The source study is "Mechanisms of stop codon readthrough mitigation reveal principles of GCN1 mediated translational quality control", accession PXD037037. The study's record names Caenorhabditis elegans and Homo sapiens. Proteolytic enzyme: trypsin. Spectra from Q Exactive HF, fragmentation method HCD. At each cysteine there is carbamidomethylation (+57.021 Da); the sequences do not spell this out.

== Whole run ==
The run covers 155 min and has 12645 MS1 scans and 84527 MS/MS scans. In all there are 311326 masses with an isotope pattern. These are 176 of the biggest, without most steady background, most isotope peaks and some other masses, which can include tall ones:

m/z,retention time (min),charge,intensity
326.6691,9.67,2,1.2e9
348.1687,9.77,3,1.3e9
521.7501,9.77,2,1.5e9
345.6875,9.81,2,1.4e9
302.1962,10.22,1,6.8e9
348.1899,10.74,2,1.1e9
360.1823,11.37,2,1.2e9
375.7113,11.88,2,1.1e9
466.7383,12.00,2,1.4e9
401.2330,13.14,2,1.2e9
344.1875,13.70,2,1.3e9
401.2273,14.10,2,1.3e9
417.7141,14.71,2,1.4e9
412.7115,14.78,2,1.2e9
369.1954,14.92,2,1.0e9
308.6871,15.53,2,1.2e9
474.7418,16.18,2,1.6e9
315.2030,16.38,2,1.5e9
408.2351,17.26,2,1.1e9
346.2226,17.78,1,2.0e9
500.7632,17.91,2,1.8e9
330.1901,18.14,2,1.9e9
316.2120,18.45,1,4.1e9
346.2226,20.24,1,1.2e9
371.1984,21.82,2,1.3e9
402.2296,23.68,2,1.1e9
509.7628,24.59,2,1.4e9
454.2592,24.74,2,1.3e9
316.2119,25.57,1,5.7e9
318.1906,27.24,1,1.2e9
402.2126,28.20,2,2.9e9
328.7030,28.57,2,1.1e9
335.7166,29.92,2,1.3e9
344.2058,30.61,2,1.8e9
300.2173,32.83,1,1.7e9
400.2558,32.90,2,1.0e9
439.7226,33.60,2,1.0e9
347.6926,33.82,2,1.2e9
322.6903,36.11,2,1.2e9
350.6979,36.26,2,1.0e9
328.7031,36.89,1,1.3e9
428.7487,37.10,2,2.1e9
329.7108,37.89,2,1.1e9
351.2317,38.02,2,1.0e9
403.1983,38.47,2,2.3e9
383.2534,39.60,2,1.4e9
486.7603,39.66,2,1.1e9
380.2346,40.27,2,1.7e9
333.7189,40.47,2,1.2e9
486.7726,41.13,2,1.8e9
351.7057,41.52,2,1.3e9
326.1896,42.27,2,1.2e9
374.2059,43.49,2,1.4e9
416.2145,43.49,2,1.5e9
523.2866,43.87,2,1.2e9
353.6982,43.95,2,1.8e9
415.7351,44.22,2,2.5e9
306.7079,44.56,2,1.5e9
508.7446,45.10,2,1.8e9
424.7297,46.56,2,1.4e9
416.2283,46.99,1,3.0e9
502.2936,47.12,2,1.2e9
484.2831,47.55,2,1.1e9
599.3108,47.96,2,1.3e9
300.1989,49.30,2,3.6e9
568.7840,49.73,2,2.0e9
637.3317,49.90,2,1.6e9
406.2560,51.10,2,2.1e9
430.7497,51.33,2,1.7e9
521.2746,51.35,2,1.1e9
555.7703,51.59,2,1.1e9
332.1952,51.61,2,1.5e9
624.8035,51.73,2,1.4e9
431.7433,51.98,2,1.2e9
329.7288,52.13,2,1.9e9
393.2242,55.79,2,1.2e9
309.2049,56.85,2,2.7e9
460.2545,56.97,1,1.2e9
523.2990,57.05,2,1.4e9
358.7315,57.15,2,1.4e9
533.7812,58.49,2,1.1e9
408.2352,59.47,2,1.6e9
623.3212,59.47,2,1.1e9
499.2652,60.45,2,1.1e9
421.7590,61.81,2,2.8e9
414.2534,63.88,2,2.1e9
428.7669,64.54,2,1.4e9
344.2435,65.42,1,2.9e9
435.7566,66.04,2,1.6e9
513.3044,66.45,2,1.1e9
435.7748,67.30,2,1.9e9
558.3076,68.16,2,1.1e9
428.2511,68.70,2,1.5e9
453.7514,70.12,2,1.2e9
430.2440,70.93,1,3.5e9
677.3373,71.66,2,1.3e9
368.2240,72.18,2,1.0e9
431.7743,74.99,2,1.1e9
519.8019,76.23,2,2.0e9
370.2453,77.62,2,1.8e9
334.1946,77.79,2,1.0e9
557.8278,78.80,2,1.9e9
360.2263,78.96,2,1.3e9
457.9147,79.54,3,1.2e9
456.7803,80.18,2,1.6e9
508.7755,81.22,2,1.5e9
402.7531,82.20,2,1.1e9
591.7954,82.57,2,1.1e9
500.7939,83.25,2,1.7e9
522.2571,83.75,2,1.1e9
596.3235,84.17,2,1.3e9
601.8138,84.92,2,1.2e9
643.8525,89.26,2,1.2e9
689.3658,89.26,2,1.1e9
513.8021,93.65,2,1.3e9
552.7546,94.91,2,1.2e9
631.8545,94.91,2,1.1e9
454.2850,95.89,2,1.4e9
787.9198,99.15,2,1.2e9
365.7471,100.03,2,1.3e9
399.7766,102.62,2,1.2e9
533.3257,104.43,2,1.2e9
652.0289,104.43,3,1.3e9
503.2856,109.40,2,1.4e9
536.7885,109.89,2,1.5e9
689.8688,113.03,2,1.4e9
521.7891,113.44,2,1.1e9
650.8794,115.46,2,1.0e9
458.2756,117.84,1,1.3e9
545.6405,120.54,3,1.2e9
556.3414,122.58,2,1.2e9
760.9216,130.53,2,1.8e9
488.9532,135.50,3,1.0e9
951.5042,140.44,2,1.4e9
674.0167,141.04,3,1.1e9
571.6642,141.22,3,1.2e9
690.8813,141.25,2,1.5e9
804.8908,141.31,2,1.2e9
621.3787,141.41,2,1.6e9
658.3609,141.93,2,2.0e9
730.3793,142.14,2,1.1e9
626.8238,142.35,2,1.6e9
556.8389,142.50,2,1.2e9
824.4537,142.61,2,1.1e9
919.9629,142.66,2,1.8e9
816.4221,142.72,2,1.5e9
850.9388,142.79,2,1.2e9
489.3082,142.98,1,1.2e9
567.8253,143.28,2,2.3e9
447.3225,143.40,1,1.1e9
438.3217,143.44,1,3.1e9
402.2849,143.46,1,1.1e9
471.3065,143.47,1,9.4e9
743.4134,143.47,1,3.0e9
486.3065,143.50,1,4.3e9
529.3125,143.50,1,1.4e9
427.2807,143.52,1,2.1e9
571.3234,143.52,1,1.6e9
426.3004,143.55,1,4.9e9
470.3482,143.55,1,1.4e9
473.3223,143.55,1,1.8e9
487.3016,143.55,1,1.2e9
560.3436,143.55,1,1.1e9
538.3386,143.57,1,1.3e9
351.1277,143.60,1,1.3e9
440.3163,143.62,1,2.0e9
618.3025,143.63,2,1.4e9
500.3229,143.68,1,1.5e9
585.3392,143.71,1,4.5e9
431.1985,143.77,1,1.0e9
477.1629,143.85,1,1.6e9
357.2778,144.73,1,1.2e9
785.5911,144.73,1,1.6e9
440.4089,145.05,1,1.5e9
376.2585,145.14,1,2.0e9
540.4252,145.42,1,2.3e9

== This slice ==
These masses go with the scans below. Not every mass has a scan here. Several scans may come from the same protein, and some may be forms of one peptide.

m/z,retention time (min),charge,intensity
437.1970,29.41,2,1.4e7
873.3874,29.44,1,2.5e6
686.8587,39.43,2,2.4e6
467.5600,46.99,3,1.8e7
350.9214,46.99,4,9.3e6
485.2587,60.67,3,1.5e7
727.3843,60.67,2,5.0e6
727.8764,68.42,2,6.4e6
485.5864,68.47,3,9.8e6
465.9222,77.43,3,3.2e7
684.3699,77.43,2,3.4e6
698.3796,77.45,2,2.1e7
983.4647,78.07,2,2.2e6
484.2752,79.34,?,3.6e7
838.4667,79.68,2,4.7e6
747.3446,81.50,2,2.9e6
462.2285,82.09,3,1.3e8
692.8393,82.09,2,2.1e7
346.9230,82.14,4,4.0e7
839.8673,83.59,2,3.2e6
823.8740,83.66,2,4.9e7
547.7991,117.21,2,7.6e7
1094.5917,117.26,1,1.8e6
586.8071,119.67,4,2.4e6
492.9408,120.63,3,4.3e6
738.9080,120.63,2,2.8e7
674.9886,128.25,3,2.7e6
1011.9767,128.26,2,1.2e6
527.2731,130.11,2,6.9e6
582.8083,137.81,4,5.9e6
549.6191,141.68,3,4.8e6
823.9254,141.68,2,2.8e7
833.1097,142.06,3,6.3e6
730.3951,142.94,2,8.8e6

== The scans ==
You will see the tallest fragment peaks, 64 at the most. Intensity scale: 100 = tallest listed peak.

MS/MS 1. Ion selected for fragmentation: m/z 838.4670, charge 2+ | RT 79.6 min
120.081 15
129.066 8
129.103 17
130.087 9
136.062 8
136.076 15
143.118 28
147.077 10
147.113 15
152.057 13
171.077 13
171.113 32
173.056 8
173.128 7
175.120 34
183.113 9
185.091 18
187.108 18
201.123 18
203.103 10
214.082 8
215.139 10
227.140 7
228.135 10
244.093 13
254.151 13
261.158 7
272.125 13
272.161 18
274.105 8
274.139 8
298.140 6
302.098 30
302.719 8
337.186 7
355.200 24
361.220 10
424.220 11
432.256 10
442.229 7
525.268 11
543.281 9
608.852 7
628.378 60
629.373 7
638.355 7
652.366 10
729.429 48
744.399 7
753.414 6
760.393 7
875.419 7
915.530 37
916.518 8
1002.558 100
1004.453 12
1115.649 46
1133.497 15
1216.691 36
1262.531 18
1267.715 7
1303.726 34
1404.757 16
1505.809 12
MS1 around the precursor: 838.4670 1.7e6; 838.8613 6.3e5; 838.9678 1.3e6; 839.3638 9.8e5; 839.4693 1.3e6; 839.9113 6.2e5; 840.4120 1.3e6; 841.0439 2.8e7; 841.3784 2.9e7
Peak annotations: none made
Sequence: no reliable match

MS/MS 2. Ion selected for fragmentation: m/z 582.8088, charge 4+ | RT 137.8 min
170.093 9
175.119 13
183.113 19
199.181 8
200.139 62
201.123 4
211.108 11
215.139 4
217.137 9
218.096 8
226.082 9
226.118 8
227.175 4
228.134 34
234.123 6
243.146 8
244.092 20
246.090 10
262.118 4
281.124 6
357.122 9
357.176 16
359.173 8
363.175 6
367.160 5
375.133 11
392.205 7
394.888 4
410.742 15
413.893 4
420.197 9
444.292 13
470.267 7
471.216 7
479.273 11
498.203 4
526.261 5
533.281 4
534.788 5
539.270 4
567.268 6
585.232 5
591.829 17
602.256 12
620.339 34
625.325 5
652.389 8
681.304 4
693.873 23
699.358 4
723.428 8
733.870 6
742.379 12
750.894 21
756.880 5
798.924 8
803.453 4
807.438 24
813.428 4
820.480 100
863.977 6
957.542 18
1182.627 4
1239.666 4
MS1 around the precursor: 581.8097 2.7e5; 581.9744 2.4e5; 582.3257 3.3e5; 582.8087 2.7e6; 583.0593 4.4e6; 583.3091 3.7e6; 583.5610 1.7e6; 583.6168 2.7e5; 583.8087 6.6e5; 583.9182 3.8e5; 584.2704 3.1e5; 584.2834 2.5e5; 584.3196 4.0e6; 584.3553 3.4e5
Peak annotations:
| m/z | ion |
|---|---|
| 175.119 | y1 +R |
| 444.292 | y4 +GVL |
| 652.389 | y6 +AH |
| 723.428 | y7 +A |
| 820.480 | y8 +P |
| 410.742 | y8^2 |
| 957.542 | y9 +H |
| 479.273 | y9^2 |
| 591.829 | y11^2 +PQ |
| 394.888 | y11^3 |
| 1239.666 | y12 +G |
| 620.339 | y12^2 |
| 413.893 | y12^3 |
| 693.873 | y13^2 +F |
| 750.894 | y14^2 +N |
| 807.438 | y15^2 +L |
| 863.977 | y16^2 +I |
| 228.134 | b2 +NL |
| 357.176 | b3 +E |
| 471.216 | b4 +N |
| 602.256 | b5 +M |
| 803.453 | y8-NH3 |
| 534.788 | y10-NH3^2 |
| 742.379 | y14-NH3^2 |
| 798.924 | y15-NH3^2 |
| 211.108 | b2-NH3 |
| 585.232 | b5-NH3 |
| 200.139 | a2 |
| 199.181 | IL-CO internal |
| 218.096 | NM-CO internal |
| 226.082 | EN-H2O internal |
| 226.118 | PQ internal |
| 227.175 | IL internal |
| 234.123 | NF-CO internal |
| 244.092 | EN internal |
| 246.090 | NM internal |
| 262.118 | NF internal |
| 357.122 | ENM-H2O internal |
| 359.173 | NMI internal |
| 363.175 | PQH internal |
| 375.133 | ENM internal |
| 420.197 | GPQH internal |
| 533.281 | PAAHGV internal |
Sequence: NLENMILNFGPQHPAAHGVLR
Reliability: very strong, 99%
Source protein: Probable NADH dehydrogenase [ubiquinone] iron-sulfur protein 2, mitochondrial (gas-1, Q93873)

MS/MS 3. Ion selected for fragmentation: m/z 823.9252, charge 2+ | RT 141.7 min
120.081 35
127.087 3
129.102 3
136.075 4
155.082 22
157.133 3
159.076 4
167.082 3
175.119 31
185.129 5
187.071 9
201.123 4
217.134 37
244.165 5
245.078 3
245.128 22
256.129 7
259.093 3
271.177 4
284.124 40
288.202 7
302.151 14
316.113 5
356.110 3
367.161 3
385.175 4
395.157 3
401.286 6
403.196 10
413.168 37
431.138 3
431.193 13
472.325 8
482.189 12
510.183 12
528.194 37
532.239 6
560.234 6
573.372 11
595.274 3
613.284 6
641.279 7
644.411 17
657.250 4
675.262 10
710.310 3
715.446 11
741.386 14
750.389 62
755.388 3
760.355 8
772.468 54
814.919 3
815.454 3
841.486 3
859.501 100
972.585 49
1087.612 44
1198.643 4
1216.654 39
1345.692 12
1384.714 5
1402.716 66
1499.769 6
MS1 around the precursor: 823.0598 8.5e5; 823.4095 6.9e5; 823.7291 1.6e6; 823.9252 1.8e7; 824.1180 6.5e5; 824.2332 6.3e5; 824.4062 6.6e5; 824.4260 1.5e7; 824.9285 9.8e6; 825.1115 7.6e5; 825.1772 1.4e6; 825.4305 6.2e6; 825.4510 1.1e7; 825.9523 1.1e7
Peak annotations:
| m/z | ion |
|---|---|
| 175.119 | y1 +R |
| 288.202 | y2 +L |
| 401.286 | y3 +L |
| 472.325 | y4 +A |
| 573.372 | y5 +T |
| 644.411 | y6 +A |
| 715.446 | y7 +A |
| 772.468 | y8 +G |
| 859.501 | y9 +S |
| 972.585 | y10 +L |
| 1087.612 | y11 +D |
| 1216.654 | y12 +E |
| 1345.692 | y13 +E |
| 1402.716 | y14 +G |
| 1499.769 | y15 +P |
| 750.389 | y15^2 |
| 245.128 | b2 +FP |
| 302.151 | b3 +G |
| 431.193 | b4 +E |
| 560.234 | b5 +E |
| 675.262 | b6 +D |
| 271.177 | y2-NH3 |
| 841.486 | y9-H2O |
| 1198.643 | y12-H2O |
| 1384.714 | y14-H2O |
| 741.386 | y15-H2O^2 |
| 657.250 | b6-H2O |
| 217.134 | a2 |
| 403.196 | a4 |
| 532.239 | a5 |
| 814.919 | prec-H2O^2 |
| 127.087 | PG-CO internal |
| 155.082 | PG internal |
| 157.133 | AL-CO internal |
| 159.076 | GE-CO internal |
| 185.129 | AL internal |
| 187.071 | GE internal |
| 201.123 | LS internal |
| 245.078 | ED internal |
| 259.093 | EE internal |
| 284.124 | PGE internal |
| 316.113 | GEE internal |
| 413.168 | PGEE internal |
| 431.138 | GEED internal |
| 528.194 | PGEED internal |
| 641.279 | PGEEDL internal |
| 120.081 | imm(F) |
Sequence: FPGEEDLSGAATALLR
Reliability: very strong, 99%
Source protein: Prolyl 4-hydroxylase subunit alpha-2 (phy-2, Q20065)

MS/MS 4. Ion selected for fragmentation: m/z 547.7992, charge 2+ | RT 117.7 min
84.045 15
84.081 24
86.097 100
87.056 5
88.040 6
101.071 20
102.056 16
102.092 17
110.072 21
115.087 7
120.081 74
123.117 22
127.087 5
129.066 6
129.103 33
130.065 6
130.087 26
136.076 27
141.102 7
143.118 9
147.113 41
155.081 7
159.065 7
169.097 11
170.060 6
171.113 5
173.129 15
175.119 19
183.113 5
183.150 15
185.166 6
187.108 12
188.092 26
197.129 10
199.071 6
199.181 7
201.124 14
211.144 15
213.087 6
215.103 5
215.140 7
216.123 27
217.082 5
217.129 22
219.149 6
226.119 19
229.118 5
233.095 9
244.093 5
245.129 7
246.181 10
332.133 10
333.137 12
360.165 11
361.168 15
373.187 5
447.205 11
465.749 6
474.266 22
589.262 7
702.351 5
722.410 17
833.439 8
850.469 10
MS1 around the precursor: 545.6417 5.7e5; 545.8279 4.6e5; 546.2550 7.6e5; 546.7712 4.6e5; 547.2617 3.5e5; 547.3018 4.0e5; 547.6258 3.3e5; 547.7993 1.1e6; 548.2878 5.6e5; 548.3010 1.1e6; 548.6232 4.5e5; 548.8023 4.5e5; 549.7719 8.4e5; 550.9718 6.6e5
Peak annotations:
| m/z | ion |
|---|---|
| 147.113 | y1 +K |
| 246.181 | y2 +V |
| 722.410 | y6 |
| 850.469 | y7 +Q |
| 474.266 | y8^2 +P |
| 245.129 | b2 +FP |
| 373.187 | b3 +Q |
| 129.103 | y1-H2O |
| 130.087 | y1-NH3 |
| 833.439 | y7-NH3 |
| 465.749 | y8-NH3^2 |
| 589.262 | PQFSE internal |
| 702.351 | PQFSEI internal |
| 84.045 | imm(E-H2O) |
| 84.081 | imm(K-NH3) |
| 86.097 | imm(L/I) |
| 101.071 | imm(Q) |
| 102.056 | imm(E) |
| 120.081 | imm(F) |
Sequence: FPQFSEIVK
Reliability: very strong, 99%
Source protein: V-type proton ATPase subunit B 1 (vha-12, Q19626)

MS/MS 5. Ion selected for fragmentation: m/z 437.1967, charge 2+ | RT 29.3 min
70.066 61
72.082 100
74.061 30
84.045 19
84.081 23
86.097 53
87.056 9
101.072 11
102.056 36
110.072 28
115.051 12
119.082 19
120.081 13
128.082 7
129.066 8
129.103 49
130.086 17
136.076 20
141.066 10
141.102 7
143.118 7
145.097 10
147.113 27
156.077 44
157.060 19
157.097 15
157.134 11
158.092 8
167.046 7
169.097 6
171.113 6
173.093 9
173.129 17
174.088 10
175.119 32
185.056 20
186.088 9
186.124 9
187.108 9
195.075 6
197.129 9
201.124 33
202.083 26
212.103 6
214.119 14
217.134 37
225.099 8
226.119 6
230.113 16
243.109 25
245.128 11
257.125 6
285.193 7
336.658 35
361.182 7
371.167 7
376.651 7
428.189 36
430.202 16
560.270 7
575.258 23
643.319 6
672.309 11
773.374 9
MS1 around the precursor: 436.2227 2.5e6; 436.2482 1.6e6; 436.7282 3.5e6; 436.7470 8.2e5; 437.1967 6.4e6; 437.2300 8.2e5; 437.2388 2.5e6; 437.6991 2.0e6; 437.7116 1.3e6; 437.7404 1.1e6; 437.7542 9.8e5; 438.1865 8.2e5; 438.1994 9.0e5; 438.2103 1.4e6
Peak annotations:
| m/z | ion |
|---|---|
| 156.077 | y1 +H |
| 243.109 | y2 +S |
| 371.167 | y4 +GA |
| 186.088 | y4^2 |
| 428.189 | y5 +G |
| 575.258 | y6 +F |
| 672.309 | y7 +P |
| 336.658 | y7^2 |
| 202.083 | b2 +SN |
| 225.099 | y2-H2O |
| 185.056 | b2-NH3 |
| 174.088 | a2 |
| 70.066 | imm(P) |
| 87.056 | imm(N) |
| 110.072 | imm(H) |
| 120.081 | imm(F) |
Sequence: SNPFGGASH
Reliability: very strong, 99%
Source protein: Small ribosomal subunit protein uS12 (rps-23, Q19877)

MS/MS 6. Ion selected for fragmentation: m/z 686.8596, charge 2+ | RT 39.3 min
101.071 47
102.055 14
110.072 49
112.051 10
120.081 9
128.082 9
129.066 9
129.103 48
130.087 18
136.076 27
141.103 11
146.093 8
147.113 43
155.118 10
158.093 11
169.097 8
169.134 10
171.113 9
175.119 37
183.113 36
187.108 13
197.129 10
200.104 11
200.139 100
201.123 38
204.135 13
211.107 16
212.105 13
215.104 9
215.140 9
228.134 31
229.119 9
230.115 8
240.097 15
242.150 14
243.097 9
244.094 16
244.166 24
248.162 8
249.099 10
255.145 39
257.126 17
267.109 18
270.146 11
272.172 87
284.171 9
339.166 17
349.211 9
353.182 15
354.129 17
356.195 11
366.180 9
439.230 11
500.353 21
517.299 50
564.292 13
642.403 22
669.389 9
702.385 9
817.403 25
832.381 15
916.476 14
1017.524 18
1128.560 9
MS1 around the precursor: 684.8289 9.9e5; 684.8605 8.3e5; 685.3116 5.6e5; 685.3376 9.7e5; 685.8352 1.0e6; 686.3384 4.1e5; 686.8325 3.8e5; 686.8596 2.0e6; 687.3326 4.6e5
Peak annotations:
| m/z | ion |
|---|---|
| 147.113 | y1 +K |
| 248.162 | y2 +T |
| 349.211 | y3 +T |
| 517.299 | y5 +PA |
| 702.385 | y7 +NA |
| 817.403 | y8 +D |
| 916.476 | y9 +V |
| 1017.524 | y10 +T |
| 228.134 | b2 +NI |
| 356.195 | b3 +Q |
| 129.103 | y1-H2O |
| 130.087 | y1-NH3 |
| 1128.560 | y11-NH3 |
| 564.292 | y11-H2O^2 |
| 211.107 | b2-NH3 |
| 339.166 | b3-NH3 |
| 439.230 | b4-H2O |
| 200.139 | a2 |
| 270.146 | PAT internal |
| 101.071 | imm(Q) |
Sequence: NIQTVDNAPATTK
Reliability: very strong, 99%
Source protein: Major facilitator superfamily (MFS) profile domain-containing protein (C06H5.6, G5EDA7)

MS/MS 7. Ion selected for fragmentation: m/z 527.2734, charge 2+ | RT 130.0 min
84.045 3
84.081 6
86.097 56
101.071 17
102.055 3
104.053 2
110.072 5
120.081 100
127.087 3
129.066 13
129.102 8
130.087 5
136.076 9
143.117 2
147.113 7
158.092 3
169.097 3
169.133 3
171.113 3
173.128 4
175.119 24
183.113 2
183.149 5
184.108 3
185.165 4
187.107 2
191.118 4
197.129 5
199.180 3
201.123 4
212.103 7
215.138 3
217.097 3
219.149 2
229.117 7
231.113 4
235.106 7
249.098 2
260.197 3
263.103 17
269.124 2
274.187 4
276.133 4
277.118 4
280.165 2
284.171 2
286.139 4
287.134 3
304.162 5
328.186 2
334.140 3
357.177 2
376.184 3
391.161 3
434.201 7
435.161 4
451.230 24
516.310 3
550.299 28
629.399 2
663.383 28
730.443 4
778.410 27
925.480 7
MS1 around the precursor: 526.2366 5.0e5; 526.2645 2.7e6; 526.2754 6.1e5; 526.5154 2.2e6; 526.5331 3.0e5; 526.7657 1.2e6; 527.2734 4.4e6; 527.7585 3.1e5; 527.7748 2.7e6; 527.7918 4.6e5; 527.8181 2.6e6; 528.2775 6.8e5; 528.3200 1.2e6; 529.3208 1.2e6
Peak annotations:
| m/z | ion |
|---|---|
| 175.119 | y1 +R |
| 304.162 | y2 +Q(deam) |
| 451.230 | y3 +F |
| 550.299 | y4 +V |
| 663.383 | y5 +I |
| 778.410 | y6 +D |
| 391.161 | b3 +M(ox)KD |
| 158.092 | y1-NH3 |
| 287.134 | y2-NH3 |
| 434.201 | y3-NH3 |
| 201.123 | DI-CO internal |
| 229.117 | DI internal |
| 277.118 | FQ(deam) internal |
| 328.186 | DIV internal |
| 84.081 | imm(K-NH3) |
| 86.097 | imm(L/I) |
| 104.053 | imm(M) |
| 120.081 | imm(F) |
Sequence: M(ox)KDIVFQ(deam)R
Reliability: very strong, 99%
Source protein: Cytochrome P450 4V2 (cyp-42a1, Q9U1R5)

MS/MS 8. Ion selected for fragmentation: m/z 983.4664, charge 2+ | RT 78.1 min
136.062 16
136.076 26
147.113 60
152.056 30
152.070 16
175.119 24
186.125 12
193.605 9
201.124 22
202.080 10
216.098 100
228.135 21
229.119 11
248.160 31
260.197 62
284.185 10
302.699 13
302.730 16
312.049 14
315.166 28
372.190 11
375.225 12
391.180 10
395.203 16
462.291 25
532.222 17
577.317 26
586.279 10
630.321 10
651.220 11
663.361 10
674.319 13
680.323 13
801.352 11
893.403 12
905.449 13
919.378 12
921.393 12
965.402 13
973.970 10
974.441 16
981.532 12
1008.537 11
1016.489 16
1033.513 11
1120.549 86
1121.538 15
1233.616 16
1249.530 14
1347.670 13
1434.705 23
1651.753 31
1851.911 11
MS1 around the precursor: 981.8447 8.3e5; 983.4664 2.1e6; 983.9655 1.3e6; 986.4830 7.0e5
Peak annotations:
| m/z | ion |
|---|---|
| 147.113 | y1 +K |
| 248.160 | y2 +T |
| 462.291 | y4 +TL |
| 577.317 | y5 +D |
| 905.449 | y8 +NDV |
| 1033.513 | y9 +Q |
| 1120.549 | y10 +S |
| 1233.616 | y11 +I |
| 1347.670 | y12 +N |
| 1434.705 | y13 +S |
| 1651.753 | y15 +GC |
| 216.098 | b2 +TN |
| 315.166 | b3 +V |
| 372.190 | b4 +G |
| 532.222 | b5 +C |
| 1016.489 | y9-NH3 |
| 201.124 | IS internal |
| 202.080 | SN internal |
| 228.135 | NI internal |
Sequence: TNVGCSNISQNDVDTLTK
Reliability: very strong, 99%
Source protein: T20D4.11-like domain-containing protein (CELE_D1086.8, Q7YX57)

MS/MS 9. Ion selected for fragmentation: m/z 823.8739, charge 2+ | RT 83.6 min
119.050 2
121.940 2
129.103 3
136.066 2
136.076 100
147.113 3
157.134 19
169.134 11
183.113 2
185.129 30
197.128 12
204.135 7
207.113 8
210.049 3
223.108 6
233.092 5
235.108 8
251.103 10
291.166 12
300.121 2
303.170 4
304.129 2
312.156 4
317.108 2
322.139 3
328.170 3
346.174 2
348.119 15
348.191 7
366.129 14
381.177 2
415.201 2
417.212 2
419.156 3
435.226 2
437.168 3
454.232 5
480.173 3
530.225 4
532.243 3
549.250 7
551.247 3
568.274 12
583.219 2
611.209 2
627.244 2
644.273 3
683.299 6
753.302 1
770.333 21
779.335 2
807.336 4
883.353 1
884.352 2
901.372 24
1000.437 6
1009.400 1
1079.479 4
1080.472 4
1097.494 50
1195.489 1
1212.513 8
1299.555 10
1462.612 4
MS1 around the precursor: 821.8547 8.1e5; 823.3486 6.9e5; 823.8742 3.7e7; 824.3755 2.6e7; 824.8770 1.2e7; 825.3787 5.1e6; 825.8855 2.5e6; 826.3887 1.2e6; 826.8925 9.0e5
Peak annotations:
| m/z | ion |
|---|---|
| 147.113 | y1 +K |
| 204.135 | y2 +G |
| 291.166 | y3 +S |
| 454.232 | y4 +Y |
| 568.274 | y5 +N |
| 683.299 | y6 +D |
| 770.333 | y7 +S |
| 901.372 | y8 +M |
| 1000.437 | y9 +V |
| 1097.494 | y10 +P |
| 549.250 | y10^2 |
| 1212.513 | y11 +D |
| 1299.555 | y12 +S |
| 1462.612 | y13 +Y |
| 185.129 | b2 +LA |
| 348.191 | b3 +Y |
| 435.226 | b4 +S |
| 1079.479 | b10 |
| 129.103 | y1-H2O |
| 551.247 | y5-NH3 |
| 753.302 | y7-NH3 |
| 883.353 | y8-H2O |
| 884.352 | y8-NH3 |
| 1080.472 | y10-NH3 |
| 1195.489 | y11-NH3 |
| 417.212 | b4-H2O |
| 532.243 | b5-H2O |
| 157.134 | a2 |
| 169.134 | PV-CO internal |
| 197.128 | PV internal |
| 207.113 | AY-CO internal |
| 223.108 | YS-CO internal |
| 233.092 | YS-H2O internal |
| 235.108 | AY internal |
| 251.103 | YS internal |
| 300.121 | SDP internal |
| 304.129 | AYS-H2O internal |
| 312.156 | DPV internal |
| 317.108 | SDN internal |
| 322.139 | AYS internal |
| 328.170 | PVM internal |
| 348.119 | YSD-H2O internal |
| 366.129 | YSD internal |
| 415.201 | PVMS internal |
| 437.168 | AYSD internal |
| 480.173 | SDNY internal |
| 530.225 | PVMSD internal |
| 644.273 | PVMSDN internal |
| 136.076 | imm(Y) |
Sequence: LAYSDPVMSDNYSGK
Reliability: very strong, 99%
Source protein: Probable NADH dehydrogenase [ubiquinone] iron-sulfur protein 2, mitochondrial (gas-1, Q93873)

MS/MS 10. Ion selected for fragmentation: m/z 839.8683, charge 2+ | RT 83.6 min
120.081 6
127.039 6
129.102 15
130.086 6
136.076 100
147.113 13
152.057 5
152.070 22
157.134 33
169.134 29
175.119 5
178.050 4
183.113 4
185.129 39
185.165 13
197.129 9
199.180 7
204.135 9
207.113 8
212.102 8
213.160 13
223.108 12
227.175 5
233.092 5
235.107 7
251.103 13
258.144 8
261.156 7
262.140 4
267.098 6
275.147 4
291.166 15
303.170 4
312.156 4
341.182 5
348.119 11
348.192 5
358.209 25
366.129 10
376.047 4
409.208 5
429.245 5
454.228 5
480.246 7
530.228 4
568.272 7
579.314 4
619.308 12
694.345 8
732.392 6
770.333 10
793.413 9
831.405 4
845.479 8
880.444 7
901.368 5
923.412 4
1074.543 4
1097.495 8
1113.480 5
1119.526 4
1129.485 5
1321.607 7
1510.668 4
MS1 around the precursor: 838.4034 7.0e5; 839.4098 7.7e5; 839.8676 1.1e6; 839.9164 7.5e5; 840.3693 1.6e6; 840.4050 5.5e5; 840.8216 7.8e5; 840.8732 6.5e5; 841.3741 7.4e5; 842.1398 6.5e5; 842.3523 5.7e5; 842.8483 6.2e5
Against scan 9, this peptide measures about 31.99 Da heavier. Shared peaks include that scan's b2, b3, y1, y2, y3, y4, y5 and y7. Shifted by that mass: that scan's y10 to 1129.485.
Peak annotations:
| m/z | ion |
|---|---|
| 147.113 | y1 +K |
| 204.135 | y2 +G |
| 291.166 | y3 +S |
| 454.228 | y4 +Y |
| 568.272 | y5 +N |
| 770.333 | y7 +SD |
| 1129.485 | y10 +PVM(diox) |
| 185.129 | b2 +LA |
| 348.192 | b3 +Y |
| 129.102 | y1-H2O |
| 130.086 | y1-NH3 |
| 157.134 | a2 |
| 312.156 | DPV internal |
| 348.119 | YSD-H2O internal |
| 366.129 | YSD internal |
| 136.076 | imm(Y) |
Sequence: LAYSDPVM(diox)SDNYSGK
Reliability: weak, 55%
Source protein: Probable NADH dehydrogenase [ubiquinone] iron-sulfur protein 2, mitochondrial (gas-1, Q93873), if the peptide is right

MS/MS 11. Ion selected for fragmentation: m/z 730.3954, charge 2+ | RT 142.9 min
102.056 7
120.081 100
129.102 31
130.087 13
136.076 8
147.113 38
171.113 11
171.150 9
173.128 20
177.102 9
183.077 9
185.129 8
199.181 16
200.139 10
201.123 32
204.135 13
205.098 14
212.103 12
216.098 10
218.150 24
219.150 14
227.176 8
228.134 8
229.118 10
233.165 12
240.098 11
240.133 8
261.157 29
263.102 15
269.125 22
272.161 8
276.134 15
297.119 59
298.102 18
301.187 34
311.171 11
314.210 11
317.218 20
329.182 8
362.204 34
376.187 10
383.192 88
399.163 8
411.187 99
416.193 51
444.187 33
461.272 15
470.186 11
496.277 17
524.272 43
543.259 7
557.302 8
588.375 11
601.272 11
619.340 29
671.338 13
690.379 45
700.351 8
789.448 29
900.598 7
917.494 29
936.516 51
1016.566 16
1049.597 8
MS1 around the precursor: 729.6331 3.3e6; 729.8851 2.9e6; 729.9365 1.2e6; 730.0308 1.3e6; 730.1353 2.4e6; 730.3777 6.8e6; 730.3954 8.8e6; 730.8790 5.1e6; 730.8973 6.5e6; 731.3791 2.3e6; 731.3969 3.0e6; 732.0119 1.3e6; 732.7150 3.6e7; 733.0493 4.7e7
Peak annotations:
| m/z | ion |
|---|---|
| 147.113 | y1 +K |
| 261.157 | y2 +N |
| 362.204 | y3 +T |
| 461.272 | y4 +V |
| 619.340 | y6 +GT |
| 690.379 | y7 +A |
| 789.448 | y8 +V |
| 936.516 | y9 +F |
| 1049.597 | y10 +I |
| 183.077 | b2 +(pyro)-QA |
| 298.102 | b3 +D |
| 411.187 | b4 +L |
| 524.272 | b5 +I |
| 671.338 | b6 +F |
| 129.102 | y1-H2O |
| 130.087 | y1-NH3 |
| 383.192 | a4 |
| 496.277 | a5 |
| 171.113 | VA internal |
| 173.128 | TV-CO internal |
| 199.181 | LI-CO internal |
| 201.123 | TV internal |
| 216.098 | TN internal |
| 227.176 | LI internal |
| 228.134 | VAG internal |
| 229.118 | DL internal |
| 329.182 | VAGT internal |
| 120.081 | imm(F) |
Sequence: (pyro)-QADLIFVAGTVTNK
Reliability: very strong, 99%
Source protein: Probable NADH dehydrogenase [ubiquinone] iron-sulfur protein 7, mitochondrial (nduf-7, Q94360)

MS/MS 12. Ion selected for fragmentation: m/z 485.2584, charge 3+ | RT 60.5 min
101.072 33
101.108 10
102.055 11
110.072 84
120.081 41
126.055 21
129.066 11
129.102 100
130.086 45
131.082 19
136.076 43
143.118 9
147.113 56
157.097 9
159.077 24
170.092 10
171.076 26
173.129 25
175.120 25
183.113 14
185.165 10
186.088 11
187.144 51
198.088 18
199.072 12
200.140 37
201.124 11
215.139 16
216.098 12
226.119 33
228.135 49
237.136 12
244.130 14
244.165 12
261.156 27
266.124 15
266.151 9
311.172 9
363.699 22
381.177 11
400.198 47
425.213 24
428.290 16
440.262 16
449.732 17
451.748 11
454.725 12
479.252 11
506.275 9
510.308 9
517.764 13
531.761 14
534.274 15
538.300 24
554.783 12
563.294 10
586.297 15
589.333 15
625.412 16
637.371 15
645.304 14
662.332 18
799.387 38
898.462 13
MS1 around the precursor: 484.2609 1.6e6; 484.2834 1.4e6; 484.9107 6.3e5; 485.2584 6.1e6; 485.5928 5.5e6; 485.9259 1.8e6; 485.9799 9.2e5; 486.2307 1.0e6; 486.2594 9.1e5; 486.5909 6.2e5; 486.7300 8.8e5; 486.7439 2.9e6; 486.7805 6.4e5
Peak annotations:
| m/z | ion |
|---|---|
| 147.113 | y1 +K |
| 261.156 | y2 +N |
| 131.082 | y2^2 |
| 534.274 | y4 +CL |
| 662.332 | y5 +Q |
| 799.387 | y6 +H |
| 400.198 | y6^2 |
| 898.462 | y7 +V |
| 449.732 | y7^2 |
| 506.275 | y8^2 +I |
| 563.294 | y9^2 +N |
| 216.098 | b2 +QS |
| 129.102 | y1-H2O |
| 130.086 | y1-NH3 |
| 244.130 | y2-NH3 |
| 645.304 | y5-NH3 |
| 554.783 | y9-NH3^2 |
| 198.088 | b2-H2O |
| 199.072 | b2-NH3 |
| 311.172 | b3-H2O |
| 425.213 | b4-H2O |
| 538.300 | b5-H2O |
| 637.371 | b6-H2O |
| 451.748 | b8-H2O^2 |
| 531.761 | b9-H2O^2 |
| 101.072 | a1 |
| 479.252 | prec-H2O^3 |
| 173.129 | SL-CO internal |
| 183.113 | SL-H2O internal |
| 200.140 | LN-CO internal |
| 201.124 | SL internal |
| 228.135 | LN internal |
| 237.136 | VH internal |
| 266.124 | HQ internal |
| 101.108 | imm(K) |
| 110.072 | imm(H) |
Sequence: QSLNIVHQCLNK
Reliability: very strong, 99%
Source protein: Probable NADH dehydrogenase [ubiquinone] iron-sulfur protein 2, mitochondrial (gas-1, Q93873)

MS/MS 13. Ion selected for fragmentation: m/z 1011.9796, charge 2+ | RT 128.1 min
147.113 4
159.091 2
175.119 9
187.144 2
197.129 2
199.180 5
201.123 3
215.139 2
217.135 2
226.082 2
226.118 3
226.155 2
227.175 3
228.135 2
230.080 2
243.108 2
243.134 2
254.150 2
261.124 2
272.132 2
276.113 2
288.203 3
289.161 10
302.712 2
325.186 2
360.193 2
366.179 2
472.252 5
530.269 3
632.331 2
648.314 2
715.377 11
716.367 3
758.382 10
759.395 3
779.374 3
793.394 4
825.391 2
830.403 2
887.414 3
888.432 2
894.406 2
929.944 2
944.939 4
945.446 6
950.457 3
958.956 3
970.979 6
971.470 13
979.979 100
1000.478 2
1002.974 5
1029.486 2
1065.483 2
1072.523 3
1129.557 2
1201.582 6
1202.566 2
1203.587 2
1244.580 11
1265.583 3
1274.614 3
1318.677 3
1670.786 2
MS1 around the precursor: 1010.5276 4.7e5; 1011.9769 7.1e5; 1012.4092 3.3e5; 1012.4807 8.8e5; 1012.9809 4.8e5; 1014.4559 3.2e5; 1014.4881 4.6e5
Peak annotations:
| m/z | ion |
|---|---|
| 175.119 | y1 +R |
| 289.161 | y2 +N |
| 632.331 | y5 +LTE |
| 779.374 | y6 +M(ox) |
| 894.406 | y7 +D |
| 1265.583 | y10 +ELE |
| 825.391 | y13^2 +RID |
| 530.269 | b4 |
| 758.382 | b6 +ID |
| 887.414 | b7 +E |
| 1129.557 | b9 +LE |
| 1244.580 | b10 +D |
| 272.132 | y2-NH3 |
| 715.377 | y6-CH4SO |
| 830.403 | y7-CH4SO |
| 1072.523 | y9-CH4SO |
| 793.394 | y13-CH4SO^2 |
| 929.944 | y15-NH3^2 |
| 1670.786 | b14-CH4SO |
| 217.135 | a2 |
| 979.979 | prec-CH4SO^2 |
| 1002.974 | prec-H2O^2 |
Sequence: FPERIDELEDM(ox)LTENR
Reliability: very strong, 99%
Source protein: Probable NADH dehydrogenase [ubiquinone] iron-sulfur protein 2, mitochondrial (gas-1, Q93873)

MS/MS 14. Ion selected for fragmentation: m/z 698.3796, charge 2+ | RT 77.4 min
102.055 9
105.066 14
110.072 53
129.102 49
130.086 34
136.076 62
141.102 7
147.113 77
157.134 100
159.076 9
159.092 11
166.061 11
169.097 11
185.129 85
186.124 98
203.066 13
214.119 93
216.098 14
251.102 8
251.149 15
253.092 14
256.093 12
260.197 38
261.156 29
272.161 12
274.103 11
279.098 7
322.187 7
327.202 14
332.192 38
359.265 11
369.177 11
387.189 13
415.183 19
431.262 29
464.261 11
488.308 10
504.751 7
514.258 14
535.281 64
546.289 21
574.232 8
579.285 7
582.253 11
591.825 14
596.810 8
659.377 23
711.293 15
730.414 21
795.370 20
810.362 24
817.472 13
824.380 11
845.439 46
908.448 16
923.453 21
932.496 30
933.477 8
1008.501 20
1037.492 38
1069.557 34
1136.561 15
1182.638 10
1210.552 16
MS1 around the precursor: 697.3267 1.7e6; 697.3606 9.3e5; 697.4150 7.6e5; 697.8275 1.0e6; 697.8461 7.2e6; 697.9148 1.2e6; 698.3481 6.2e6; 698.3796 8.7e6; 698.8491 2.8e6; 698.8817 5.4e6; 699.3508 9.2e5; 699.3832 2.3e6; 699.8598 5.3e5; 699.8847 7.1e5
Peak annotations:
| m/z | ion |
|---|---|
| 147.113 | y1 +K |
| 260.197 | y2 +I |
| 359.265 | y3 +V |
| 488.308 | y4 +E |
| 817.472 | y7 +SEI |
| 932.496 | y8 +D |
| 1069.557 | y9 +H |
| 535.281 | y9^2 |
| 1182.638 | y10 +I |
| 591.825 | y10^2 |
| 214.119 | b2 +NV |
| 327.202 | b3 +I |
| 464.261 | b4 +H |
| 579.285 | b5 +D |
| 795.370 | b7 +SE |
| 908.448 | b8 +I |
| 1037.492 | b9 +E |
| 1136.561 | b10 +V |
| 129.102 | y1-H2O |
| 130.086 | y1-NH3 |
| 186.124 | a2 |
| 203.066 | DS internal |
| 251.149 | IH internal |
| 253.092 | HD internal |
| 102.055 | imm(E) |
| 110.072 | imm(H) |
Sequence: NVIHDSEIEVIK
Reliability: very strong, 99%
Source protein: Prolyl 4-hydroxylase subunit alpha-2 (phy-2, Q20065)

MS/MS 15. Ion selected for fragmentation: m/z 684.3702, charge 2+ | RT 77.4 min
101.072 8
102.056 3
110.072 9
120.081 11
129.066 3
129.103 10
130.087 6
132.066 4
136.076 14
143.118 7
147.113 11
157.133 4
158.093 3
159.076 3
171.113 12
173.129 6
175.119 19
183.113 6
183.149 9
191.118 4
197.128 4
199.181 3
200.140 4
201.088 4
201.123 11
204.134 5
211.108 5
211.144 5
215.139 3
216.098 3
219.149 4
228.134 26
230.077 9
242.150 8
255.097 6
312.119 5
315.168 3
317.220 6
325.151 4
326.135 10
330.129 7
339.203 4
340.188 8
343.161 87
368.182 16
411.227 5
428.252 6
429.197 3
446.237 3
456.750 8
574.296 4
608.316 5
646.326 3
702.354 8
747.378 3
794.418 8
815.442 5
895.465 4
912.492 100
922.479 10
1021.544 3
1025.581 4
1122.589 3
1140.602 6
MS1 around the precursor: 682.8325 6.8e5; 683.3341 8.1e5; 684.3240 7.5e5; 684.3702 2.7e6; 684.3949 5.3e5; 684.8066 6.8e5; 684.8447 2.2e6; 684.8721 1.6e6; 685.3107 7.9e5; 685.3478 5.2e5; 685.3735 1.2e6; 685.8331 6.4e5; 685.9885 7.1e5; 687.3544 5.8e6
Peak annotations:
| m/z | ion |
|---|---|
| 175.119 | y1 +R |
| 446.237 | y4 +AAE |
| 574.296 | y5 +Q |
| 702.354 | y6 +Q |
| 815.442 | y7 +I |
| 912.492 | y8 +P |
| 456.750 | y8^2 |
| 1025.581 | y9 +I |
| 1140.602 | y10 +D |
| 228.134 | b2 +LN |
| 343.161 | b3 +D |
| 158.093 | y1-NH3 |
| 895.465 | y8-NH3 |
| 1122.589 | y10-H2O |
| 211.108 | b2-NH3 |
| 325.151 | b3-H2O |
| 326.135 | b3-NH3 |
| 200.140 | a2 |
| 315.168 | a3 |
| 183.149 | IP-CO internal |
| 201.088 | AE internal |
| 211.144 | IP internal |
| 230.077 | ND internal |
| 242.150 | IQ internal |
| 339.203 | PIQ internal |
| 101.072 | imm(Q) |
| 102.056 | imm(E) |
Sequence: LNDIPIQQAAER
Reliability: very strong, 99%
Source protein: Guanine nucleotide-binding protein subunit beta-2 (gpb-2, Q20636)

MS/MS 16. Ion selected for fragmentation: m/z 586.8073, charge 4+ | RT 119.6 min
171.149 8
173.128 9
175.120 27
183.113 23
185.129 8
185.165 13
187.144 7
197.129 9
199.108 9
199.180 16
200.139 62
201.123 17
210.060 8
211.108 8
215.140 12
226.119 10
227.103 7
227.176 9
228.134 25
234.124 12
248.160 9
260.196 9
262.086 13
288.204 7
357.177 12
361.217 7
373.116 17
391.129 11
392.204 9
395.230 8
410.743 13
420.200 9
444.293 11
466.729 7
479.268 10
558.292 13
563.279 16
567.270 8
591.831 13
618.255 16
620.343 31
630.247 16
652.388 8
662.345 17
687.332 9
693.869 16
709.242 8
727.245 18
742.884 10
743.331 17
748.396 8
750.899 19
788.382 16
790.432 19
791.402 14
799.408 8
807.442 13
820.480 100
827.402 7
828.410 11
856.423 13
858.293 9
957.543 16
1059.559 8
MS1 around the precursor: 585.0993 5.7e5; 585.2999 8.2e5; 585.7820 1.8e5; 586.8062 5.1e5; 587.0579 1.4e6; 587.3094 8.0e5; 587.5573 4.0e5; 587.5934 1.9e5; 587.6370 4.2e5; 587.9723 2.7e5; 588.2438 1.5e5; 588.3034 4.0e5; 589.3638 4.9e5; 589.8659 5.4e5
Relative to scan 2, this peptide measures about 15.99 Da heavier. Recurring here: that scan's y8^2, y9, y9^2, y11^2, y12^2, y13^2, y14^2 and y15^2. Shifted by that mass: scan 2's b5 to 618.255.
Peak annotations:
| m/z | ion |
|---|---|
| 175.120 | y1 +R |
| 288.204 | y2 +L |
| 444.293 | y4 +GV |
| 652.388 | y6 +AH |
| 820.480 | y8 +PA |
| 410.743 | y8^2 |
| 957.543 | y9 +H |
| 479.268 | y9^2 |
| 591.831 | y11^2 +PQ |
| 620.343 | y12^2 +G |
| 693.869 | y13^2 +F |
| 750.899 | y14^2 +N |
| 807.442 | y15^2 +L |
| 558.292 | y20^4 |
| 228.134 | b2 +NL |
| 357.177 | b3 +E |
| 618.255 | b5 +NM(ox) |
| 211.108 | b2-NH3 |
| 827.402 | b7-NH3 |
| 200.139 | a2 |
| 199.180 | IL-CO internal |
| 226.119 | PQ internal |
| 227.176 | IL internal |
| 262.086 | NM(ox) internal |
| 373.116 | ENM(ox)-H2O internal |
| 391.129 | ENM(ox) internal |
| 420.200 | GPQH internal |
Sequence: NLENM(ox)ILNFGPQHPAAHGVLR
Reliability: very strong, 99%
Source protein: Probable NADH dehydrogenase [ubiquinone] iron-sulfur protein 2, mitochondrial (gas-1, Q93873)

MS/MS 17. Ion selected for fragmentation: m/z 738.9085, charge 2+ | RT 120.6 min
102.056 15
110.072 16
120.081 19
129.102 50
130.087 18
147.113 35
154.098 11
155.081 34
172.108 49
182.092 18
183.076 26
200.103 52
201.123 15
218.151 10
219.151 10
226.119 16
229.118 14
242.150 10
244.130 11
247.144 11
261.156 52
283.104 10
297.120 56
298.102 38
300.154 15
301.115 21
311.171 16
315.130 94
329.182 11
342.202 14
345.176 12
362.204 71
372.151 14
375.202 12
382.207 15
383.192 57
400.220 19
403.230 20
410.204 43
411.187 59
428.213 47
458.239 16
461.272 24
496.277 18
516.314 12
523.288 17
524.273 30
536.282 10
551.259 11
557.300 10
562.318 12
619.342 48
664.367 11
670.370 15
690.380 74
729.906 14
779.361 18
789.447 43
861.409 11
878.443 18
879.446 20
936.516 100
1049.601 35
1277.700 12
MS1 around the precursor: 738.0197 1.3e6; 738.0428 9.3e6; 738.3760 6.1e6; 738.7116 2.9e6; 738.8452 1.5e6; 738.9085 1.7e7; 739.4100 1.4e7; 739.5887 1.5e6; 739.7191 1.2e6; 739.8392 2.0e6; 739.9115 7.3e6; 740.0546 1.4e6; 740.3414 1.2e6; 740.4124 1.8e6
Compared with scan 11, the neutral mass is about 17.03 Da heavier. Shared peaks include that scan's y2, y3, y4, y6, y7, y8, y9 and y10. Moved by the same mass: that scan's b2 to 200.103, b3 to 315.130, b4 to 428.213.
Peak annotations:
| m/z | ion |
|---|---|
| 147.113 | y1 +K |
| 261.156 | y2 +N |
| 362.204 | y3 +T |
| 461.272 | y4 +V |
| 562.318 | y5 +T |
| 619.342 | y6 +G |
| 690.380 | y7 +A |
| 789.447 | y8 +V |
| 936.516 | y9 +F |
| 1049.601 | y10 +I |
| 1277.700 | y12 +DL |
| 200.103 | b2 +QA |
| 315.130 | b3 +D |
| 428.213 | b4 +L |
| 129.102 | y1-H2O |
| 130.087 | y1-NH3 |
| 244.130 | y2-NH3 |
| 345.176 | y3-NH3 |
| 182.092 | b2-H2O |
| 183.076 | b2-NH3 |
| 297.120 | b3-H2O |
| 298.102 | b3-NH3 |
| 410.204 | b4-H2O |
| 411.187 | b4-NH3 |
| 523.288 | b5-H2O |
| 524.273 | b5-NH3 |
| 172.108 | a2 |
| 400.220 | a4 |
| 729.906 | prec-H2O^2 |
| 201.123 | TV internal |
| 219.151 | FV-CO internal |
| 229.118 | DL internal |
| 247.144 | FV internal |
| 329.182 | VAGT internal |
| 342.202 | DLI internal |
| 375.202 | FVAG internal |
| 120.081 | imm(F) |
Sequence: QADLIFVAGTVTNK
Reliability: very strong, 99%
Source protein: Probable NADH dehydrogenase [ubiquinone] iron-sulfur protein 7, mitochondrial (nduf-7, Q94360)
Looks chimeric with: LGEHNIDVLEGNEQFINAAK (3+), giving y2 218.151, b3 300.154, y4 403.230, y5 516.314, b5 551.259, b8 878.443

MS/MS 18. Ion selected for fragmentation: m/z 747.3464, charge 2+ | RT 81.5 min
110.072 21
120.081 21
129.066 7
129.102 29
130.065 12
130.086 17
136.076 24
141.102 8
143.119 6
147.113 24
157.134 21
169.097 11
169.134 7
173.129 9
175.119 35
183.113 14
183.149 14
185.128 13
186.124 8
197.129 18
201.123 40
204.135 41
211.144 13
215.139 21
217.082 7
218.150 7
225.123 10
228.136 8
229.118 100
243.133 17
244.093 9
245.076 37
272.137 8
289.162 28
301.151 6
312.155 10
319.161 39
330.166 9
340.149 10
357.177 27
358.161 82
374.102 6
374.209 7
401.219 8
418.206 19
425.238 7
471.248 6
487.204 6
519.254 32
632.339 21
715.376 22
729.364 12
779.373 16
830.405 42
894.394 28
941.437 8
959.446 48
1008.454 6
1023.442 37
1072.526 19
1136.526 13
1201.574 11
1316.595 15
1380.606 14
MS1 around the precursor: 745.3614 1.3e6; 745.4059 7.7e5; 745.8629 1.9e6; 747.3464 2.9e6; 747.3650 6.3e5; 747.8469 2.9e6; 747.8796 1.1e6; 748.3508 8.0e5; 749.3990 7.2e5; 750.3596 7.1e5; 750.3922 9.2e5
Relative to scan 13, the neutral mass is about 529.27 Da lighter. Shared peaks include scan 13's y1, y2, y5, y6 and y7. Moved by the same mass: scan 13's b6 to 229.118 (b2 here).
Peak annotations:
| m/z | ion |
|---|---|
| 175.119 | y1 +R |
| 289.162 | y2 +N |
| 418.206 | y3 +E |
| 519.254 | y4 +T |
| 632.339 | y5 +L |
| 779.373 | y6 +M(ox) |
| 894.394 | y7 +D |
| 1023.442 | y8 +E |
| 1136.526 | y9 +L |
| 1380.606 | y11 +DE |
| 229.118 | b2 +ID |
| 358.161 | b3 +E |
| 471.248 | b4 +L |
| 272.137 | y2-NH3 |
| 715.376 | y6-CH4SO |
| 830.405 | y7-CH4SO |
| 959.446 | y8-CH4SO |
| 1072.526 | y9-CH4SO |
| 1201.574 | y10-CH4SO |
| 1316.595 | y11-CH4SO |
| 340.149 | b3-H2O |
| 201.123 | a2 |
| 330.166 | a3 |
| 487.204 | DELE internal |
Sequence: IDELEDM(ox)LTENR
Reliability: very strong, 99%
Source protein: Probable NADH dehydrogenase [ubiquinone] iron-sulfur protein 2, mitochondrial (gas-1, Q93873)

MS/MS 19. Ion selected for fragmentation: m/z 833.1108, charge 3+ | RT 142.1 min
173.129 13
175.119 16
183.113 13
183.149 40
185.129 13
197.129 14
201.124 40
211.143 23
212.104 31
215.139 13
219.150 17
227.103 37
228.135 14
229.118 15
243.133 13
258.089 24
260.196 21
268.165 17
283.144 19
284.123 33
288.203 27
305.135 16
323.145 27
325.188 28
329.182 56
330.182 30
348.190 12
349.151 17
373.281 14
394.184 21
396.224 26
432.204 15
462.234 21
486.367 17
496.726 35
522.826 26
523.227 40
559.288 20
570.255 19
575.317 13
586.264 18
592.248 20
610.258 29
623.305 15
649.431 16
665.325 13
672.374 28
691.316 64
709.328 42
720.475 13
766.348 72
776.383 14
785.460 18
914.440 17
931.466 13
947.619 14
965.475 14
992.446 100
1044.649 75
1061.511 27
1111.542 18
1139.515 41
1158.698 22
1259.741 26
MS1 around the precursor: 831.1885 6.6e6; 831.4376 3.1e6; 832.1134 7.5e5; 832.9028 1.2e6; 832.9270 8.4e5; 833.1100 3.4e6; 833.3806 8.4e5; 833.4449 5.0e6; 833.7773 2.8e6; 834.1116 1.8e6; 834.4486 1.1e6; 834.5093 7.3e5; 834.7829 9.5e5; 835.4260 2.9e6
Peak annotations:
| m/z | ion |
|---|---|
| 260.196 | y2 +IK |
| 373.281 | y3 +L |
| 486.367 | y4 +L |
| 649.431 | y5 +Y |
| 720.475 | y6 +A |
| 1044.649 | y9 +PIN |
| 522.826 | y9^2 |
| 1158.698 | y10 +N |
| 1259.741 | y11 +T |
| 323.145 | b3 +NAH |
| 394.184 | b4 +A |
| 523.227 | b5 +E |
| 610.258 | b6 +S |
| 709.328 | b7 +V |
| 766.348 | b8 +G |
| 432.204 | b9^2 +P |
| 992.446 | b10 +E |
| 496.726 | b10^2 |
| 1139.515 | b11 +F |
| 570.255 | b11^2 |
| 305.135 | b3-H2O |
| 592.248 | b6-H2O |
| 691.316 | b7-H2O |
| 173.129 | VT-CO internal |
| 183.113 | VT-H2O internal |
| 183.149 | PI-CO internal |
| 201.124 | VT internal |
| 211.143 | PI internal |
| 212.104 | NP internal |
| 227.103 | PE internal |
| 228.135 | IN internal |
| 284.123 | GPE internal |
| 325.188 | NPI internal |
| 330.182 | FVT-H2O internal |
| 348.190 | FVT internal |
| 349.151 | NAY internal |
| 396.224 | PINA internal |
| 462.234 | FVTN internal |
| 559.288 | PINAY internal |
| 672.374 | PINAYL internal |
Sequence: NAHAESVGPEFVTNPINAYLLIK
Reliability: very strong, 99%
Source protein: Prolyl 4-hydroxylase subunit alpha-2 (phy-2, Q20065)

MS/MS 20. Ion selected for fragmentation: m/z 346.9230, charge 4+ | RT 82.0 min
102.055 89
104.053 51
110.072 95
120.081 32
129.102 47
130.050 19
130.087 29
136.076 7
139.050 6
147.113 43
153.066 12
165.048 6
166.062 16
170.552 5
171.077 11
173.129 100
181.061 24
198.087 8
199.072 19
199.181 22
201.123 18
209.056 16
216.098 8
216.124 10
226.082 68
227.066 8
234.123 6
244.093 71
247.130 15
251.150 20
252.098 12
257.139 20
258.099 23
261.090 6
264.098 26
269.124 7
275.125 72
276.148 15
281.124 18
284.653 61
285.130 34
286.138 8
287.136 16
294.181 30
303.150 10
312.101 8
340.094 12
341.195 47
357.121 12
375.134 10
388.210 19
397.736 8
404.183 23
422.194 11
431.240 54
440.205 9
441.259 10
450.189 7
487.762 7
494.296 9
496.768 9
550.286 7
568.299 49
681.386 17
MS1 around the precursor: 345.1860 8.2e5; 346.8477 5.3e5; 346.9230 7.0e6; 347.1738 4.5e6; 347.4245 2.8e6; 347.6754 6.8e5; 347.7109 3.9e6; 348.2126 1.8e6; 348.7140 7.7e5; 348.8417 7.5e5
Peak annotations:
| m/z | ion |
|---|---|
| 147.113 | y1 +K |
| 294.181 | y2 +F |
| 431.240 | y3 +H |
| 216.124 | y3^2 |
| 568.299 | y4 +H |
| 284.653 | y4^2 |
| 681.386 | y5 +I |
| 341.195 | y5^2 |
| 397.736 | y6^2 +L |
| 244.093 | b2 +EN |
| 375.134 | b3 +M |
| 129.102 | y1-H2O |
| 130.087 | y1-NH3 |
| 550.286 | y4-H2O |
| 496.768 | y8-H2O^2 |
| 226.082 | b2-H2O |
| 227.066 | b2-NH3 |
| 357.121 | b3-H2O |
| 102.055 | a1 |
| 216.098 | a2 |
| 173.129 | SL-CO internal |
| 201.123 | SL internal |
| 247.130 | HH-CO internal |
| 251.150 | IH internal |
| 261.090 | ME internal |
| 275.125 | HH internal |
| 388.210 | IHH internal |
| 422.194 | HHF internal |
| 104.053 | imm(M) |
| 110.072 | imm(H) |
| 120.081 | imm(F) |
Sequence: ENMESLIHHFK
Reliability: very strong, 99%
Source protein: Probable NADH dehydrogenase [ubiquinone] iron-sulfur protein 2, mitochondrial (gas-1, Q93873)

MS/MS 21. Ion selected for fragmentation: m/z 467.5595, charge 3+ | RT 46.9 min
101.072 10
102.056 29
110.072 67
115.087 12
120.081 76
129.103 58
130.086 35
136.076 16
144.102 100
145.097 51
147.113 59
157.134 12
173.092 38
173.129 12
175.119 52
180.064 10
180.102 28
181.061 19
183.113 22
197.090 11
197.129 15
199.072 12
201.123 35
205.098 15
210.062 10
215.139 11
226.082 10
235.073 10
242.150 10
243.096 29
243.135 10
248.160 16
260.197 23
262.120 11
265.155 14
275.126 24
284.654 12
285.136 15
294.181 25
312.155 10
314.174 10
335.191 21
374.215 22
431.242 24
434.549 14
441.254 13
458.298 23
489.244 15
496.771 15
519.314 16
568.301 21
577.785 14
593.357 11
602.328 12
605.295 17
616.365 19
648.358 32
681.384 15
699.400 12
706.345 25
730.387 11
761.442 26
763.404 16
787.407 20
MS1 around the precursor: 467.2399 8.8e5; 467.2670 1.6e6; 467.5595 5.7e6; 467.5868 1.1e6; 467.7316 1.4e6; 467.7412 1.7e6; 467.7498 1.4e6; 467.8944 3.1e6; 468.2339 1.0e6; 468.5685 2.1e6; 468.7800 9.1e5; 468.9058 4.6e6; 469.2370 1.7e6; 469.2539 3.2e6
Compared with scan 20, this peptide measures about 15.99 Da heavier. Shared peaks include that scan's y1, y2, y3, y4, y4^2 and y5.
Peak annotations:
| m/z | ion |
|---|---|
| 147.113 | y1 +K |
| 294.181 | y2 +F |
| 431.242 | y3 +H |
| 568.301 | y4 +H |
| 284.654 | y4^2 |
| 681.384 | y5 +I |
| 441.254 | y7^2 +SL |
| 129.103 | y1-H2O |
| 130.086 | y1-NH3 |
| 496.771 | y8-H2O^2 |
| 226.082 | b2-H2O |
| 102.056 | a1 |
| 110.072 | imm(H) |
| 120.081 | imm(F) |
Sequence: ENM(ox)ESLIHHFK
Reliability: very strong, 99%
Source protein: Probable NADH dehydrogenase [ubiquinone] iron-sulfur protein 2, mitochondrial (gas-1, Q93873)
Looks chimeric with: TAIEAISTK (2+), giving b2 173.092, y2 248.160, y3 335.191, y5 519.314, y6 648.358, y7 761.442

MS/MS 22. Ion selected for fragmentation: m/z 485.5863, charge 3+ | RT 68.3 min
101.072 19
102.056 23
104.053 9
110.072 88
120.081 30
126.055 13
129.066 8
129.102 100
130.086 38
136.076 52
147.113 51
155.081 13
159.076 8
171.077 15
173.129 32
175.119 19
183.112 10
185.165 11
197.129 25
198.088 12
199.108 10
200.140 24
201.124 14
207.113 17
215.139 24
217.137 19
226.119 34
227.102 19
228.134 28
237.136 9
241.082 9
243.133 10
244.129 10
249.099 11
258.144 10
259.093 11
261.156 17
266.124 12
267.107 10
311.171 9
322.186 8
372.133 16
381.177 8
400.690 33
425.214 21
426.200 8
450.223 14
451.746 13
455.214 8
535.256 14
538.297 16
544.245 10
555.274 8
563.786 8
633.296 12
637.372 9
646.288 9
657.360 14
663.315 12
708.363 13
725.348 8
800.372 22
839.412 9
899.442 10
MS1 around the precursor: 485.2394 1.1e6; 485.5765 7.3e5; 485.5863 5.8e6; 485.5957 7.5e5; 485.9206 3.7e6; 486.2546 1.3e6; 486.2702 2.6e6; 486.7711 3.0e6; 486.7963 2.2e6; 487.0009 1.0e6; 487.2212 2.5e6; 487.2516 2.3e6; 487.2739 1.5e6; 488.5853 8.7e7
Relative to scan 12, the neutral mass is about 0.98 Da heavier. Recurring here: that scan's y1. Shifted by that mass, divided by the ion's charge: scan 12's y4 to 535.256, y5 to 663.315, y6 to 800.372, y6^2 to 400.690, y7 to 899.442.
Peak annotations:
| m/z | ion |
|---|---|
| 147.113 | y1 +K |
| 535.256 | y4 +CLN(deam) |
| 663.315 | y5 +Q |
| 800.372 | y6 +H |
| 400.690 | y6^2 |
| 899.442 | y7 +V |
| 450.223 | y7^2 |
| 563.786 | y9^2 +NI |
| 129.102 | y1-H2O |
| 130.086 | y1-NH3 |
| 244.129 | y2-H2O |
| 646.288 | y5-NH3 |
| 555.274 | y9-NH3^2 |
| 198.088 | b2-H2O |
| 311.171 | b3-H2O |
| 425.214 | b4-H2O |
| 426.200 | b4-NH3 |
| 538.297 | b5-H2O |
| 637.372 | b6-H2O |
| 451.746 | b8-H2O^2 |
| 101.072 | a1 |
| 110.072 | imm(H) |
Sequence: QSLNIVHQCLN(deam)K
Reliability: strong, 85%
Alternative assignments: QSLNIVHQ(deam)CLNK (very weak, 5%)
Source protein: Probable NADH dehydrogenase [ubiquinone] iron-sulfur protein 2, mitochondrial (gas-1, Q93873)

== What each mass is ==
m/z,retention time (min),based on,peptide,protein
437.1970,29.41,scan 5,SNPFGGASH,rps-23
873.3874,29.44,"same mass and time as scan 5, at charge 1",SNPFGGASH,rps-23
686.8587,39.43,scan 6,NIQTVDNAPATTK,C06H5.6
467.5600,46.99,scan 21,ENM(ox)ESLIHHFK,gas-1
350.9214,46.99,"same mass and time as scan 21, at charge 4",ENM(ox)ESLIHHFK,gas-1
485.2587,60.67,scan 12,QSLNIVHQCLNK,gas-1
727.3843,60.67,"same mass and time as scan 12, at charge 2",QSLNIVHQCLNK,gas-1
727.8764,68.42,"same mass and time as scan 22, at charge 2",QSLNIVHQCLN(deam)K (site uncertain),gas-1
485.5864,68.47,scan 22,QSLNIVHQCLN(deam)K (site uncertain),gas-1
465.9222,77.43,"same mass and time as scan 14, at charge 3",NVIHDSEIEVIK,phy-2
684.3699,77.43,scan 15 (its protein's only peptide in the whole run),LNDIPIQQAAER,gpb-2 (rests on one peptide)
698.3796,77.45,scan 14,NVIHDSEIEVIK,phy-2
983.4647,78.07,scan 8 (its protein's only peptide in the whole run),TNVGCSNISQNDVDTLTK,T20D4.11-like domain-containing protein (Q7YX57) (rests on one peptide)
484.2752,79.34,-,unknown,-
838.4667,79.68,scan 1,unknown,-
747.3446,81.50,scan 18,IDELEDM(ox)LTENR,gas-1
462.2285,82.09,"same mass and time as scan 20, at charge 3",ENMESLIHHFK,gas-1
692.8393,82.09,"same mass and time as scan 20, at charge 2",ENMESLIHHFK,gas-1
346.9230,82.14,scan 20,ENMESLIHHFK,gas-1
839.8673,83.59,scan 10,LAYSDPVM(diox)SDNYSGK (uncertain),"gas-1, if the peptide is right"
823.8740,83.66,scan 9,LAYSDPVMSDNYSGK,gas-1
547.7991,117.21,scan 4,FPQFSEIVK,vha-12
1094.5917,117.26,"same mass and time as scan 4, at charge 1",FPQFSEIVK,vha-12
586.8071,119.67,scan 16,NLENM(ox)ILNFGPQHPAAHGVLR,gas-1
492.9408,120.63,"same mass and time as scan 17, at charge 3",QADLIFVAGTVTNK,nduf-7
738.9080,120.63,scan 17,QADLIFVAGTVTNK,nduf-7
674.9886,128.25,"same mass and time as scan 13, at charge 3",FPERIDELEDM(ox)LTENR,gas-1
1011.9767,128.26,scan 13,FPERIDELEDM(ox)LTENR,gas-1
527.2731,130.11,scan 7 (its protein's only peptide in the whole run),M(ox)KDIVFQ(deam)R,cyp-42a1 (rests on one peptide)
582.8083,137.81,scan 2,NLENMILNFGPQHPAAHGVLR,gas-1
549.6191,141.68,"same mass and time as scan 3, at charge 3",FPGEEDLSGAATALLR,phy-2
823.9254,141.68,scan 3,FPGEEDLSGAATALLR,phy-2
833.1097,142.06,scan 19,NAHAESVGPEFVTNPINAYLLIK,phy-2
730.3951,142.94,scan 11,(pyro)-QADLIFVAGTVTNK,nduf-7

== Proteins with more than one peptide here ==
- Scans 2, 9, 12, 13, 16, 18, 20, 21 and 22: 6 peptides of Probable NADH dehydrogenase [ubiquinone] iron-sulfur protein 2, mitochondrial (gas-1, Q93873). These scans cover residues 76-90, 95-115, 270-285, 358-369 and 392-402 of its 482 residues. Scan 10 may belong here too.
- Scans 3, 14 and 19: 3 peptides of Prolyl 4-hydroxylase subunit alpha-2 (phy-2, Q20065). These scans cover residues 64-86, 122-137 and 332-343 of its 539 residues.